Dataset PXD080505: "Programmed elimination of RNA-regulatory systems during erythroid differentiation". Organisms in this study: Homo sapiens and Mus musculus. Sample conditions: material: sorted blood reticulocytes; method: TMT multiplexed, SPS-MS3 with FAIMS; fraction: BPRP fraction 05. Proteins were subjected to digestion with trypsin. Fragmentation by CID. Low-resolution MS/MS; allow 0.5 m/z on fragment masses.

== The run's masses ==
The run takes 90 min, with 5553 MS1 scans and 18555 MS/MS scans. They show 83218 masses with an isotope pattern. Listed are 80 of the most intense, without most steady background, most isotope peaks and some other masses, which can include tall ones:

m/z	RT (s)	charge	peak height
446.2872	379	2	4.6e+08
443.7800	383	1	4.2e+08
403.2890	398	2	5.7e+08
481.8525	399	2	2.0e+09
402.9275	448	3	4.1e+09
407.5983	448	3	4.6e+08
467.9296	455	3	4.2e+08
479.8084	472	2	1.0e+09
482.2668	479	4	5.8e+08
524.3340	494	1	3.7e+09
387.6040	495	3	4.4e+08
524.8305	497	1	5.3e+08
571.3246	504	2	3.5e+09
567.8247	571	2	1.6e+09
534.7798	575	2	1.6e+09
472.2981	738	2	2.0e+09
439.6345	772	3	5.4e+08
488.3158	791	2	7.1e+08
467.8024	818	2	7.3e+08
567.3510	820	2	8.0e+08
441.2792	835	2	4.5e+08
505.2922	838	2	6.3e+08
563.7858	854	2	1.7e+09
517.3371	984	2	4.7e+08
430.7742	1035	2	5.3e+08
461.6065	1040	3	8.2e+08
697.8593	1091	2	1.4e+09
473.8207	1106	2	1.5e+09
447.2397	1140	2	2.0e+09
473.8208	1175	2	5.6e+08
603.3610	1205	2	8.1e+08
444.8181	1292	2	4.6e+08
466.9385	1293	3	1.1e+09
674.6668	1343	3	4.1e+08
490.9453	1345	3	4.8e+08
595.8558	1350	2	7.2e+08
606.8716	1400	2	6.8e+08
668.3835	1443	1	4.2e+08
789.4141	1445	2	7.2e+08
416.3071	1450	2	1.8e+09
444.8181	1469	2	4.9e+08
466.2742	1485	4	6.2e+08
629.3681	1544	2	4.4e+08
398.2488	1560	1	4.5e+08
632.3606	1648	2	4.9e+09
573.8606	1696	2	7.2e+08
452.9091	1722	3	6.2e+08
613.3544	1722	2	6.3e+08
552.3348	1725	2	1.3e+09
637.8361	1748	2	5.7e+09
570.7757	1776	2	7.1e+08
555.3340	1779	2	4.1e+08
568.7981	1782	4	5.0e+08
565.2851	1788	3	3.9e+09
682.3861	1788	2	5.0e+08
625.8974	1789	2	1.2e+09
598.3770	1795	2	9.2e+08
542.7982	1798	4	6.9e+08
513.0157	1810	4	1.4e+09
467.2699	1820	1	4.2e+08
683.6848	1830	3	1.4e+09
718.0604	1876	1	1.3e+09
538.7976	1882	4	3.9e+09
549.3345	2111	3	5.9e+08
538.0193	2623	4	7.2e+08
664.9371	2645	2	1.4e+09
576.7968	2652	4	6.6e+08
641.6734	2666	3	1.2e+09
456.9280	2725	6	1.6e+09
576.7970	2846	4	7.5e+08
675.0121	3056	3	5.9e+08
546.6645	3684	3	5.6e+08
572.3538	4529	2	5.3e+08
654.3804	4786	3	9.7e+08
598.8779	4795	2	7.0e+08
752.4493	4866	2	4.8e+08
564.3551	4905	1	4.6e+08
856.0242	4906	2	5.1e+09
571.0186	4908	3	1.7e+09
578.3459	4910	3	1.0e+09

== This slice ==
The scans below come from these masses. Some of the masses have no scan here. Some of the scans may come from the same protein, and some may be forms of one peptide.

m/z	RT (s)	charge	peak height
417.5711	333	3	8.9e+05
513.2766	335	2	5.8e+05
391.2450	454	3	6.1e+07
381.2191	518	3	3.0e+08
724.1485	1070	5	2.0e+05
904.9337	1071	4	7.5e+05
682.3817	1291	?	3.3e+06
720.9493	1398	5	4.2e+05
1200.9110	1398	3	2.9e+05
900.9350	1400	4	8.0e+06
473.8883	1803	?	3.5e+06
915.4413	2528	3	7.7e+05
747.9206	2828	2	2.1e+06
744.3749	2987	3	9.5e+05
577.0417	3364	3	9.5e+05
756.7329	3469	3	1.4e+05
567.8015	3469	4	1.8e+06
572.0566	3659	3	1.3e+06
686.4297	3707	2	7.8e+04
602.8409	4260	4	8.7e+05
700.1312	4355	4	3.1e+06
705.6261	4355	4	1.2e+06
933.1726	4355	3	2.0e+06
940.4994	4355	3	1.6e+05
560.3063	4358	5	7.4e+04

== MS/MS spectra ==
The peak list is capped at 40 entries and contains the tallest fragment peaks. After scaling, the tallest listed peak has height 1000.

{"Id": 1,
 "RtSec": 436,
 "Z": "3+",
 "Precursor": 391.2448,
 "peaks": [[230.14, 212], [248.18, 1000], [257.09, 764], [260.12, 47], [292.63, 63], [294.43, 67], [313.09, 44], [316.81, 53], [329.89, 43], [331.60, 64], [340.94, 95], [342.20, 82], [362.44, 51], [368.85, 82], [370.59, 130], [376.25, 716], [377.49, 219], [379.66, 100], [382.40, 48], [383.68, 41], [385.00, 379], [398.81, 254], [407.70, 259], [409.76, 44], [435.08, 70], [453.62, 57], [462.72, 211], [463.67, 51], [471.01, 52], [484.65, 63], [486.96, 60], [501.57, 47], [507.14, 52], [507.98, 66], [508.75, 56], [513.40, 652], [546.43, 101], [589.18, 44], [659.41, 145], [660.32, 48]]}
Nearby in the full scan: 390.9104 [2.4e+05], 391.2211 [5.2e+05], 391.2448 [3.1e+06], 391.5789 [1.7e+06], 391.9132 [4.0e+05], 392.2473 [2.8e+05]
Peaks accounted for: 257.09 [y2 2+], 376.25 [y1], 398.81 [b6 2+], 513.40 [y2], 659.41 [b5], 660.32 [b5 13C]
Assignment: (+229.16)-GISTAHK(+229.16)
Conf.: 0.45
Alternative assignments: -

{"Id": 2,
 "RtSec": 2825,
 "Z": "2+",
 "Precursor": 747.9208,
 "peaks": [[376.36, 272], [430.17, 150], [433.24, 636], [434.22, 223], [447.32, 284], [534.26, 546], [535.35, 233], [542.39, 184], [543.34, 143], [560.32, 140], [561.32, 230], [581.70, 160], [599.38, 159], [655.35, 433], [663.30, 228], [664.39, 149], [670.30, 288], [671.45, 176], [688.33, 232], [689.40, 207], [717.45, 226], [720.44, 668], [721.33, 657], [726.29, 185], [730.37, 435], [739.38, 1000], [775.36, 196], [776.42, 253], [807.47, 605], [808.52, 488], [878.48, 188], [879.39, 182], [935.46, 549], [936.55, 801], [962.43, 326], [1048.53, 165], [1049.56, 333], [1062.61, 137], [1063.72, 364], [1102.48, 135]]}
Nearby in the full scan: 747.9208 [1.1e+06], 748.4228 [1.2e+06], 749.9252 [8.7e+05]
Peaks accounted for: 376.36 [y1], 433.24 [y2], 434.22 [y2 13C], 447.32 [b4], 534.26 [y3], 535.35 [y3 13C], 542.39 [b5-H2O], 560.32 [b5], 599.38 [b6-H2O], 655.35 [y11 2+], 663.30 [y4], 670.30 [b7-H2O], 688.33 [b7], 720.44 [y5], 775.36 [b8], 807.47 [y6], 878.48 [y7], 935.46 [y8], 1048.53 [y9], 1062.61 [b11]
Assignment: SVFILGASGETGK(+229.16)
Conf.: 0.99
Alternative assignments: -

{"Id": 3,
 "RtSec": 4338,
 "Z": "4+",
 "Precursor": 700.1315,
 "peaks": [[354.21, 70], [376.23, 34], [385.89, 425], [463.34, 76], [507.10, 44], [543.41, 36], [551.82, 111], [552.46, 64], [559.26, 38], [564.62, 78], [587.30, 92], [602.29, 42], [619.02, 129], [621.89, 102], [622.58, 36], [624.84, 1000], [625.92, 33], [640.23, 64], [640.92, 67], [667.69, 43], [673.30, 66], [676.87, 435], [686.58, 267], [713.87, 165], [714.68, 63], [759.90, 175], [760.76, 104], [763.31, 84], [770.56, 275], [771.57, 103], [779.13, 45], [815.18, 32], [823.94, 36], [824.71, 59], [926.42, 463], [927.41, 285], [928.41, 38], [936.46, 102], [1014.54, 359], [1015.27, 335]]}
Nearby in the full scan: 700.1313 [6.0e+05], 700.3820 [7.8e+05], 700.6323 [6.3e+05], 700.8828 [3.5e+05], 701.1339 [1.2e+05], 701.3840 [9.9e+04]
Peaks accounted for: 376.23 [y1], 385.89 [y5 2+], 463.34 [y2], 507.10 [y9 3+], 559.26 [b3], 621.89 [y7 2+], 624.84 [y12 3+], 640.23 [b9 2+], 686.58 [y8 2+], 713.87 [b10 2+], 759.90 [y9 2+], 763.31 [b5], 770.56 [y5], 771.57 [y5 13C], 823.94 [y10 2+], 926.42 [b6], 927.41 [b6 13C], 936.46 [y12 2+], 1014.54 [b13 2+]
Assignment: (+229.16)-DDVFGYPQQFEDK(+229.16)PPLSK(+229.16)
Conf.: 0.99
Alternative assignments: -

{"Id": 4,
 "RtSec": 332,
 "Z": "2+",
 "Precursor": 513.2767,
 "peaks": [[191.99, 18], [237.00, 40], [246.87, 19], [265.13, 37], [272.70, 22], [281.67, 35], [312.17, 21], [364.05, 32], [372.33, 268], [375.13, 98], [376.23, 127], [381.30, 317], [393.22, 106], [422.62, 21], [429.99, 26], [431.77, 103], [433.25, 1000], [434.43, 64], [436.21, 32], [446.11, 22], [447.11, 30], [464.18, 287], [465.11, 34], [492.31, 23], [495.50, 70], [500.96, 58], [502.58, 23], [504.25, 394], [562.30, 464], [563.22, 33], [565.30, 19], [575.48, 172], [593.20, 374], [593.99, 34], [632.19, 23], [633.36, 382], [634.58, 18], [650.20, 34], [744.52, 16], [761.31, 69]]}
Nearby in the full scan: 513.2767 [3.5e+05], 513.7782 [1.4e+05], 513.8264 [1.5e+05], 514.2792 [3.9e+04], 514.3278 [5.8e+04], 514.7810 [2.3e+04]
Peaks accounted for: 237.00 [a2], 265.13 [b2], 372.33 [y5-H2O 2+], 375.13 [b3-H2O], 376.23 [y1], 381.30 [y5 2+], 393.22 [b3], 431.77 [y6 2+], 433.25 [y2], 434.43 [y2 13C], 436.21 [a4], 446.11 [b4-H2O], 447.11 [b4-NH3], 464.18 [b4], 465.11 [b4 13C], 504.25 [prec-H2O 2+], 562.30 [y3], 563.22 [y3 13C], 593.20 [b5], 632.19 [b6-H2O], 633.36 [y4], 650.20 [b6], 761.31 [y5]
Assignment: YTQAEGK(+229.16)
Conf.: 0.99
Alternative assignments: -

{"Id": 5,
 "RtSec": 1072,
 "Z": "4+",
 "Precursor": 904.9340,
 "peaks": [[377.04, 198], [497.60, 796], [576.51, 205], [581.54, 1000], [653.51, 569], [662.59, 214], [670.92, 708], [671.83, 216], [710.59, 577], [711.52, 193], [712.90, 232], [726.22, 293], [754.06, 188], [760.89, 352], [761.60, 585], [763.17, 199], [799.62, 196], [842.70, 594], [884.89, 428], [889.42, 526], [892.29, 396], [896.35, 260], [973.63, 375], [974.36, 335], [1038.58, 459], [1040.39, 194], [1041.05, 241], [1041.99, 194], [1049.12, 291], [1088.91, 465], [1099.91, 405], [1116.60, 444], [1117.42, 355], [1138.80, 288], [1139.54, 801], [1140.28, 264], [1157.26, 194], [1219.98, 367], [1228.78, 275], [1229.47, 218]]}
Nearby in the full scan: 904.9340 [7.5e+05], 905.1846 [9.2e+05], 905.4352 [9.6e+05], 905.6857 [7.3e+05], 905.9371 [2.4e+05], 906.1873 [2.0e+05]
Peaks accounted for: 377.04 [y5 2+], 581.54 [y10 2+], 653.51 [y12 2+], 670.92 [b12 2+], 710.59 [y13 2+], 726.22 [y19 3+], 760.89 [y14 2+], 842.70 [y15 2+], 896.35 [y7], 973.63 [y17 2+], 1041.05 [y28 3+], 1049.12 [b18 2+], 1088.91 [y19 2+], 1099.91 [b19 2+], 1116.60 [y30 3+], 1139.54 [y20 2+], 1228.78 [b22 2+]
Assignment: NRPETSLNQSNVTTEDM(+15.99)YTNGSPAPGSPAHAK(+229.16)
Conf.: 0.90
Alternative assignments: -

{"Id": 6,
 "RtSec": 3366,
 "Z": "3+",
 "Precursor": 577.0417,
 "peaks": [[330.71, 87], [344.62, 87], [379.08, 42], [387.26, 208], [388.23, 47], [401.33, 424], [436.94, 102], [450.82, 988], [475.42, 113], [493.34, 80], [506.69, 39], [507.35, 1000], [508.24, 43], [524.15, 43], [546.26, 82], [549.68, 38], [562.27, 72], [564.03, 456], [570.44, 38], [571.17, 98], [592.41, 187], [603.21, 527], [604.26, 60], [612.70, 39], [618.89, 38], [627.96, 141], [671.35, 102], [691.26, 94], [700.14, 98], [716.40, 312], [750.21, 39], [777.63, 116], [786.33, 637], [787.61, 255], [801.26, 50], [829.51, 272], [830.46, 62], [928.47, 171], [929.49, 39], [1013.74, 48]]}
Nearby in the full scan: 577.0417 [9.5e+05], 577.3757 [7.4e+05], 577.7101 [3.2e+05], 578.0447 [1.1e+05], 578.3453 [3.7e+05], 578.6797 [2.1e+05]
Peaks accounted for: 344.62 [b2 2+], 401.33 [b3 2+], 450.82 [b4 2+], 475.42 [y5], 507.35 [b5 2+], 546.26 [y6], 564.03 [b6 2+], 571.17 [prec-H2O 3+], 592.41 [b7 2+], 603.21 [y7], 604.26 [y7 13C], 618.89 [b8-H2O 2+], 627.96 [b8 2+], 671.35 [b9 2+ or b2-NH3], 700.14 [b10 2+], 716.40 [y8], 829.51 [y9], 830.46 [y9 13C], 928.47 [y10], 929.49 [y10 13C], 1013.74 [b5]
Assignment: (+229.16)-K(+229.16)TLVLIGASGVGR
Conf.: 0.99
Alternative assignments: -

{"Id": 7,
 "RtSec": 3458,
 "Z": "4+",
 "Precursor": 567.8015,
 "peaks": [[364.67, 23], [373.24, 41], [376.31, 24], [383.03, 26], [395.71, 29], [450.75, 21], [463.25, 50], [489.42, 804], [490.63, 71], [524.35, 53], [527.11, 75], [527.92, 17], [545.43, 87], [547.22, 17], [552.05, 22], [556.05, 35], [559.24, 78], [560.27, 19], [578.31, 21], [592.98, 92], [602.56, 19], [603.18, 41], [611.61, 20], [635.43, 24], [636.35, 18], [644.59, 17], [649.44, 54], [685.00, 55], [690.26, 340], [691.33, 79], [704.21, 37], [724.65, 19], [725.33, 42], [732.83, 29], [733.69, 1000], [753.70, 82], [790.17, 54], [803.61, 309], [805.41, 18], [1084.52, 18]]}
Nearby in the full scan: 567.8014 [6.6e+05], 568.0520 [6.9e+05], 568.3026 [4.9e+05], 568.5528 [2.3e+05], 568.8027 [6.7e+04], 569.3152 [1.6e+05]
Peaks accounted for: 376.31 [y1], 463.25 [y2], 489.42 [y11 3+], 524.35 [y7 2+], 545.43 [b12 3+], 559.24 [b3], 578.31 [y3], 592.98 [y8 2+], 635.43 [y4], 649.44 [y9 2+], 690.26 [b4], 691.33 [b4 13C], 733.69 [y11 2+], 753.70 [b11 2+], 790.17 [y12 2+], 1084.52 [b8]
Assignment: (+229.16)-DDVMLPALHFHQGDSK(+229.16)
Conf.: 0.99
Alternative assignments: -

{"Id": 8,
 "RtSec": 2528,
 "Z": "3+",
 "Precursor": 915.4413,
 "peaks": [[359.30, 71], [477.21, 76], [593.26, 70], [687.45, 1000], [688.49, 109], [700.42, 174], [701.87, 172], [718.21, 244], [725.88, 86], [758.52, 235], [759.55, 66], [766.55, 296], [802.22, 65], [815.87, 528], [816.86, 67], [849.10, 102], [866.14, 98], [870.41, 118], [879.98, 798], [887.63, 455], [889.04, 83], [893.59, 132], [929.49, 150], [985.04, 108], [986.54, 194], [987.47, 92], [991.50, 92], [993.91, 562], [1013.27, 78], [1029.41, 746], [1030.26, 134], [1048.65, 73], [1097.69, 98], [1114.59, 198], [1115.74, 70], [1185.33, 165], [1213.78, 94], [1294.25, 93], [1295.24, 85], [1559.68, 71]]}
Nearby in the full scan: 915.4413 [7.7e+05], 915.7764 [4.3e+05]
Peaks accounted for: 477.21 [y2], 593.26 [b8 2+], 687.45 [y4], 688.49 [y4 13C], 700.42 [b4], 701.87 [b10 2+], 758.52 [y5], 759.55 [y5 13C], 766.55 [b11 2+], 815.87 [b12 2+], 849.10 [y13 2+], 879.98 [b13 2+], 887.63 [y6], 929.49 [b14 2+], 985.04 [b15-H2O 2+], 986.54 [y7], 987.47 [y7 13C], 991.50 [b6], 993.91 [b15 2+], 1029.41 [b16 2+], 1048.65 [b7], 1097.69 [y8-NH3], 1114.59 [y8], 1115.74 [y8 13C], 1185.33 [b19 2+ or b8], 1213.78 [y9], 1559.68 [y12]
Assignment: (+229.16)-EEPDMC(+57.02)GHGC(+57.02)EVQVEAPITK(+229.16)
Conf.: 0.99
Alternative assignments: -

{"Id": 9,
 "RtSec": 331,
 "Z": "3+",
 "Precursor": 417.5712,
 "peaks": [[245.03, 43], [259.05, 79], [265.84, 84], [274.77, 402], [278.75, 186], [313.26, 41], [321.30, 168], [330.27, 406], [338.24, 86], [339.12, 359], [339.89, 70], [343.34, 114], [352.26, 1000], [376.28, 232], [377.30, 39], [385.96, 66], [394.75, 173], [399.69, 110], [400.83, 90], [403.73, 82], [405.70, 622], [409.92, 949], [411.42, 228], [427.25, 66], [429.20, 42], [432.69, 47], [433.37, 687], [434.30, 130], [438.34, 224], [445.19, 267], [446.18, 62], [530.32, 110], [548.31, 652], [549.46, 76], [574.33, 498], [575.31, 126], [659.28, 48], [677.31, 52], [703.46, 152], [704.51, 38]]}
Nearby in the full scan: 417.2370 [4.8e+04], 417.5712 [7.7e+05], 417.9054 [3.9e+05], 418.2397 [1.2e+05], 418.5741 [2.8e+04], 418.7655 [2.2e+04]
Peaks accounted for: 274.77 [y3 2+], 330.27 [a1], 339.12 [y4 2+], 343.34 [b4-H2O 2+], 352.26 [b4 2+], 376.28 [y1], 377.30 [y1 13C], 394.75 [y5-H2O 2+], 403.73 [y5 2+], 409.92 [b5 2+], 427.25 [b2-H2O], 429.20 [b6-H2O 2+], 433.37 [y2], 434.30 [y2 13C], 438.34 [b6 2+ or y6-H2O 2+], 445.19 [b2], 446.18 [b2 13C], 530.32 [y3-H2O], 548.31 [y3], 549.46 [y3 13C], 574.33 [b3], 575.31 [b3 13C], 677.31 [y4], 703.46 [b4], 704.51 [b4 13C]
Assignment: K(+229.16)SEEDGK(+229.16)
Conf.: 0.60
Alternative assignments: (+229.16)-KSEEDGK(+229.16), 0.25
Too few site-determining ions to place the modification firmly.

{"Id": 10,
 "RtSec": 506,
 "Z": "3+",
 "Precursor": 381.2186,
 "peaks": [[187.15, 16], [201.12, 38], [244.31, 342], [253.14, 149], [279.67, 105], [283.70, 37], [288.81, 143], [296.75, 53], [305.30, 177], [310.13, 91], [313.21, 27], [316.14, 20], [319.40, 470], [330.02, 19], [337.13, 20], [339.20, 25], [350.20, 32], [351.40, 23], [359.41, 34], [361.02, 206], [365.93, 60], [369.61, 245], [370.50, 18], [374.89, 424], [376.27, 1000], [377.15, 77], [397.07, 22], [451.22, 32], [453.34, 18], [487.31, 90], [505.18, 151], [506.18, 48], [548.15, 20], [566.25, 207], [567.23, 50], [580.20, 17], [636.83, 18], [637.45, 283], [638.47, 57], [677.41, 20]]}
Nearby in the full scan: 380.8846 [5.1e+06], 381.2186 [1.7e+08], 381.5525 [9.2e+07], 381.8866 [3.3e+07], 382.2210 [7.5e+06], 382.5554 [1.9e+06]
Peaks accounted for: 253.14 [y2 2+], 310.13 [b7-H2O 2+], 319.40 [b7 2+], 365.93 [y5 2+], 374.89 [b8-H2O 2+], 376.27 [y1], 377.15 [y1 13C], 487.31 [y2-H2O], 505.18 [y2], 506.18 [y2 13C], 580.20 [b6], 637.45 [b7], 638.47 [b7 13C]
Assignment: (+42.01)-AAVQAPGEK(+229.16)
Conf.: 0.90
Alternative assignments: -

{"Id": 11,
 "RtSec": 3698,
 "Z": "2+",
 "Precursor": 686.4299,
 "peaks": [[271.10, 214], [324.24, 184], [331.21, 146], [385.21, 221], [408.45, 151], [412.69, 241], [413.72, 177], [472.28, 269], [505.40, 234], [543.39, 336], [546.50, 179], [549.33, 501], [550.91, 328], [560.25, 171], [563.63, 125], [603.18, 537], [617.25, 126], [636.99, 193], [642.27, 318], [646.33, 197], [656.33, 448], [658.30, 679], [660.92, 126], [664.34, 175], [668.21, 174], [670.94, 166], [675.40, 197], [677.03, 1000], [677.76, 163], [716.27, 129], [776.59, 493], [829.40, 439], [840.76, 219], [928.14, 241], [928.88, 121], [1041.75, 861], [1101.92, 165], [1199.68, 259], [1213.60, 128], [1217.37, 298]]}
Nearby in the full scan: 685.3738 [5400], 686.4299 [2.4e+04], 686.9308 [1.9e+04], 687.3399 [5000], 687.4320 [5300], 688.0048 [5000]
Compared with scan 6, the neutral mass is about 357.26 Da lighter. Shared peaks include scan 6's y6, y7, y8 and y9. Moved by the same mass: that scan's b5 to 656.33 (b4 here).
Peaks accounted for: 331.21 [y3 or b1], 543.39 [b3], 546.50 [y6], 603.18 [y7], 656.33 [b4], 677.03 [prec-H2O 2+], 716.27 [y8], 829.40 [y9], 1041.75 [y11]
Assignment: (+229.16)-TLVLIGASGVGR
Conf.: 0.99
Alternative assignments: -

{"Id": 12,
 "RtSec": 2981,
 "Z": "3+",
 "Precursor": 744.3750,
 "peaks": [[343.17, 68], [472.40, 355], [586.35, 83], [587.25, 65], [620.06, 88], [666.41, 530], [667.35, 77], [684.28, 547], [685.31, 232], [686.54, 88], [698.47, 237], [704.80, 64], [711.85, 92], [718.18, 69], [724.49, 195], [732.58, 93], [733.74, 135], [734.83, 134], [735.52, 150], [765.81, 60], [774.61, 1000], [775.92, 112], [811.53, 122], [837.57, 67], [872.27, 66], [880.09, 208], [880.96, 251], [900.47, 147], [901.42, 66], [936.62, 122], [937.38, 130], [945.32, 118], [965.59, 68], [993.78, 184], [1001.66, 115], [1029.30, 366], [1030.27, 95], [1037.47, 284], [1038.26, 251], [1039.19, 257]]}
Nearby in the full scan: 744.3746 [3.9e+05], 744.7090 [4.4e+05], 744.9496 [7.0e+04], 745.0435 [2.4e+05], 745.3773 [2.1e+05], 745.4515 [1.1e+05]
Peaks accounted for: 343.17 [b1], 472.40 [b2], 666.41 [y11 2+], 684.28 [b4], 685.31 [b4 13C], 698.47 [b10 2+], 774.61 [y13 2+], 811.53 [b12 2+], 880.09 [b13 2+], 900.47 [b6], 901.42 [b6 13C], 937.38 [b14 2+], 945.32 [y16 2+], 965.59 [y8], 993.78 [b15 2+], 1029.30 [b16 2+]
Assignment: (+229.16)-IEPDSESQEEIIHNIAR with a sodium ion in place of a proton (+21.982 Da); the site is not settled
Conf.: 0.90
Alternative assignments: -

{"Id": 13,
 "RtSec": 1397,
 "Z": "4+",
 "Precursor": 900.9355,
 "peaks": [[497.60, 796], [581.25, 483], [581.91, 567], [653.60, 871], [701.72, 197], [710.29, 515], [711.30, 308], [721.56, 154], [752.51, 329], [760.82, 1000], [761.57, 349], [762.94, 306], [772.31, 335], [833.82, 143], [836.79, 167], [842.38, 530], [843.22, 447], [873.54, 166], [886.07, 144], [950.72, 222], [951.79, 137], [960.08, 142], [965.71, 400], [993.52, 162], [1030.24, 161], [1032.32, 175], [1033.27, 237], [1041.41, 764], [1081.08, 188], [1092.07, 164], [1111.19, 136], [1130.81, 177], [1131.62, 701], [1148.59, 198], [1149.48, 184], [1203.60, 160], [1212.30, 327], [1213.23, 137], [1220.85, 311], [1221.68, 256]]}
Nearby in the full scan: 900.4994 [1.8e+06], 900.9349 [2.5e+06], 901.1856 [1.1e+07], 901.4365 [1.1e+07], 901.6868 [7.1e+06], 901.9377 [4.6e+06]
Against scan 5, the neutral mass is about 15.99 Da lighter. Recurring here: scan 5's y12 2+. Moved by the same mass, divided by the ion's charge: scan 5's b18 2+ to 1041.41, b22 2+ to 1220.85, y17 2+ to 965.71, y30 3+ to 1111.19.
Peaks accounted for: 581.25 [b5-NH3 or y10 2+], 653.60 [y12 2+], 721.56 [b13 2+], 752.51 [y5], 836.79 [b15 2+], 965.71 [y17 2+], 993.52 [y8], 1030.24 [y18 2+], 1041.41 [b18 2+], 1111.19 [y30 3+], 1148.59 [b20 2+], 1220.85 [b22 2+]
Assignment: NRPETSLNQSNVTTEDMYTNGSPAPGSPAHAK(+229.16)
Conf.: 0.90
Alternative assignments: -

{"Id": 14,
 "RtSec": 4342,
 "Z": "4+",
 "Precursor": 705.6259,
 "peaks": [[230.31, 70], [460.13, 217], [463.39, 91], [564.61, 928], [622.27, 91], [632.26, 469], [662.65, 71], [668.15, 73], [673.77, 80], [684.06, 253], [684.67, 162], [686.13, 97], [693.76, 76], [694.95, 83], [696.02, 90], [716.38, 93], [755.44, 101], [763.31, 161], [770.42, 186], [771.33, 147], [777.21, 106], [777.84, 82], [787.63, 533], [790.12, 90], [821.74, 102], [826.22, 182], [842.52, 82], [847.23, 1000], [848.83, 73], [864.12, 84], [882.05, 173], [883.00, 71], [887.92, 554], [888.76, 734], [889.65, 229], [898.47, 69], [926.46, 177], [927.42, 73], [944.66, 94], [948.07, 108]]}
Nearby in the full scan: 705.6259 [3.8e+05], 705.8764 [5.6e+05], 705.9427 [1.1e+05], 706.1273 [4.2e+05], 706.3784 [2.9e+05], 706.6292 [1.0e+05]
Relative to scan 3, the neutral mass is about 21.98 Da heavier. The peaks in common include scan 3's b5, b6, y2 and y5. Moved by the same mass, divided by the ion's charge: scan 3's y12 3+ to 632.26.
Peaks accounted for: 460.13 [b2], 463.39 [y2], 564.61 [y6 2+], 632.26 [y12 3+], 763.31 [b5], 770.42 [y5], 787.63 [y16 3+], 847.23 [b12 2+], 926.46 [b6], 927.42 [b6 13C]
Assignment: (+229.16)-DDVFGYPQQFEDK(+229.16)PPLSK(+229.16) with a sodium ion in place of a proton (+21.982 Da); the site is not settled
Conf.: 0.90
Alternative assignments: -

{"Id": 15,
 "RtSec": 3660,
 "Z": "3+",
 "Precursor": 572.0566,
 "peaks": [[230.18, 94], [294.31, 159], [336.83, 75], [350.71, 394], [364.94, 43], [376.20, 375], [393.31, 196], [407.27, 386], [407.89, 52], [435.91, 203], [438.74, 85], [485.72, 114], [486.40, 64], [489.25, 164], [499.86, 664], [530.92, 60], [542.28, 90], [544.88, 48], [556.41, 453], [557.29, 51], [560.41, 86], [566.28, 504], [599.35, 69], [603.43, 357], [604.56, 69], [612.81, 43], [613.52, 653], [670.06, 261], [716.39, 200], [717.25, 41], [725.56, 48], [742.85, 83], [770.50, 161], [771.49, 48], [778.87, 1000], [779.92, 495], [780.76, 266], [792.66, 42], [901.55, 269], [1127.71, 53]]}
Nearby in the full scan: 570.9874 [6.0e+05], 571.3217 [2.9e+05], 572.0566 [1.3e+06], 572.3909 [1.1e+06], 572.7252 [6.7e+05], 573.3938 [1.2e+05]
Peaks accounted for: 294.31 [b1 2+], 350.71 [b2 2+], 376.20 [y1], 407.27 [b3 2+], 435.91 [b4 2+], 489.25 [y2], 499.86 [b5 2+], 556.41 [b6 2+], 566.28 [prec-H2O 3+], 603.43 [y3], 604.56 [y3 13C], 613.52 [b7 2+], 670.06 [b8 2+], 716.39 [y4], 717.25 [y4 13C], 901.55 [y6], 1127.71 [y8]
Assignment: (+229.16)-K(+229.16)LIGQLNLK(+229.16)
Conf.: 0.99
Alternative assignments: -

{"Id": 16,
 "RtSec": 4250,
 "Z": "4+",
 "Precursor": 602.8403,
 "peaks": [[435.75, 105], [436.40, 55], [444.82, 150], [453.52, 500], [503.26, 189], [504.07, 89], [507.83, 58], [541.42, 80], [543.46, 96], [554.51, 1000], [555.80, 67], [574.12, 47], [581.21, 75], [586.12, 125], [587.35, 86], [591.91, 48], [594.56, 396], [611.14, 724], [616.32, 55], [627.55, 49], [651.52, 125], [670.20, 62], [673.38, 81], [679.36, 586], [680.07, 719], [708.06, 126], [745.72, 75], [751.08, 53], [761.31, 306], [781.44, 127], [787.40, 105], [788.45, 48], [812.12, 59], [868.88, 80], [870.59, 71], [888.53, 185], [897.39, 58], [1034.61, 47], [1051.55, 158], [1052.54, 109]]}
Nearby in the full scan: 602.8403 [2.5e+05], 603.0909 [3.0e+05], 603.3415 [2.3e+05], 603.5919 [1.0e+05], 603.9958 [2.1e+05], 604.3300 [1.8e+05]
Peaks accounted for: 444.82 [b6 2+], 453.52 [y12 3+], 503.26 [b2], 543.46 [b12 3+], 554.51 [y10 2+], 594.56 [b14 3+ or b8 2+], 611.14 [y11 2+], 616.32 [b3], 651.52 [b9 2+], 673.38 [b4], 679.36 [y12 2+], 680.07 [b10 2+], 708.06 [b17 3+], 761.31 [y13 2+], 781.44 [y7], 787.40 [b5], 788.45 [b5 13C], 868.88 [y15 2+], 888.53 [b6], 1051.55 [b7], 1052.54 [b7 13C]
Assignment: (+229.16)-IC(+57.02)LGNTYHLGLRPGPELIR
Conf.: 0.99
Alternative assignments: -

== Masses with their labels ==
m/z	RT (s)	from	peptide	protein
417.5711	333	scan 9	K(+229.16)SEEDGK(+229.16) (site uncertain)	Mpp1
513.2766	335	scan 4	YTQAEGK(+229.16)	Acyp1
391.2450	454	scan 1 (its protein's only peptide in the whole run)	(+229.16)-GISTAHK(+229.16) (only a guess)	Acp1 (or a close relative), if the peptide is right (rests on one peptide)
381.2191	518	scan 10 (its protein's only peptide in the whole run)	(+42.01)-AAVQAPGEK(+229.16)	Ubiad1 (rests on one peptide)
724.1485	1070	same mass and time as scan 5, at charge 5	NRPETSLNQSNVTTEDM(+15.99)YTNGSPAPGSPAHAK(+229.16)	Mpp1
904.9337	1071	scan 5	NRPETSLNQSNVTTEDM(+15.99)YTNGSPAPGSPAHAK(+229.16)	Mpp1
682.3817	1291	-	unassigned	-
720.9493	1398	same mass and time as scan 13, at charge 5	NRPETSLNQSNVTTEDMYTNGSPAPGSPAHAK(+229.16)	Mpp1
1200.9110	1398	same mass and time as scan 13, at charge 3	NRPETSLNQSNVTTEDMYTNGSPAPGSPAHAK(+229.16)	Mpp1
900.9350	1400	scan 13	NRPETSLNQSNVTTEDMYTNGSPAPGSPAHAK(+229.16)	Mpp1
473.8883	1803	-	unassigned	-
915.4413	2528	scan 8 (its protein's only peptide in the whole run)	(+229.16)-EEPDMC(+57.02)GHGC(+57.02)EVQVEAPITK(+229.16)	Lrba (rests on one peptide)
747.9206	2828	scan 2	SVFILGASGETGK(+229.16)	Htatip2
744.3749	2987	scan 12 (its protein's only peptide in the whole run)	(+229.16)-IEPDSESQEEIIHNIAR + a sodium ion in place of a proton (+21.982 Da) (site open)	Bid (rests on one peptide)
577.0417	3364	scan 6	(+229.16)-K(+229.16)TLVLIGASGVGR	Mpp1
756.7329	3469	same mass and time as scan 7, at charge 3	(+229.16)-DDVMLPALHFHQGDSK(+229.16)	Tbc1d15
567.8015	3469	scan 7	(+229.16)-DDVMLPALHFHQGDSK(+229.16)	Tbc1d15
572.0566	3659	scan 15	(+229.16)-K(+229.16)LIGQLNLK(+229.16)	Usp9x (or a close relative)
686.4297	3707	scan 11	(+229.16)-TLVLIGASGVGR	Mpp1
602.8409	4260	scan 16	(+229.16)-IC(+57.02)LGNTYHLGLRPGPELIR	Qtrt1
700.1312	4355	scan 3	(+229.16)-DDVFGYPQQFEDK(+229.16)PPLSK(+229.16)	Usp9x
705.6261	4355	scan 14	(+229.16)-DDVFGYPQQFEDK(+229.16)PPLSK(+229.16) with a sodium ion in place of a proton (+21.982 Da); the site is not settled	Usp9x
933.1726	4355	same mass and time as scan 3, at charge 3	(+229.16)-DDVFGYPQQFEDK(+229.16)PPLSK(+229.16)	Usp9x
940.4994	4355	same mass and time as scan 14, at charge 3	(+229.16)-DDVFGYPQQFEDK(+229.16)PPLSK(+229.16) with a sodium ion in place of a proton (+21.982 Da); the site is not settled	Usp9x
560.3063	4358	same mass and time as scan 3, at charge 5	(+229.16)-DDVFGYPQQFEDK(+229.16)PPLSK(+229.16)	Usp9x

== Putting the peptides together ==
- Scans 3, 14 and 15: 2 peptides of Ubiquitin carboxyl-terminal hydrolase 9X (Usp9x, P70398). These scans cover residues 948-956 and 1615-1632 of its 2559 residues. 1 of the peptides could also come from a close relative.
- Scans 5, 6, 9, 11 and 13: 4 peptides of 55 kDa erythrocyte membrane protein (Mpp1, P70290). These scans cover residues 31-62, 283-295 and 323-329 of its 466 residues.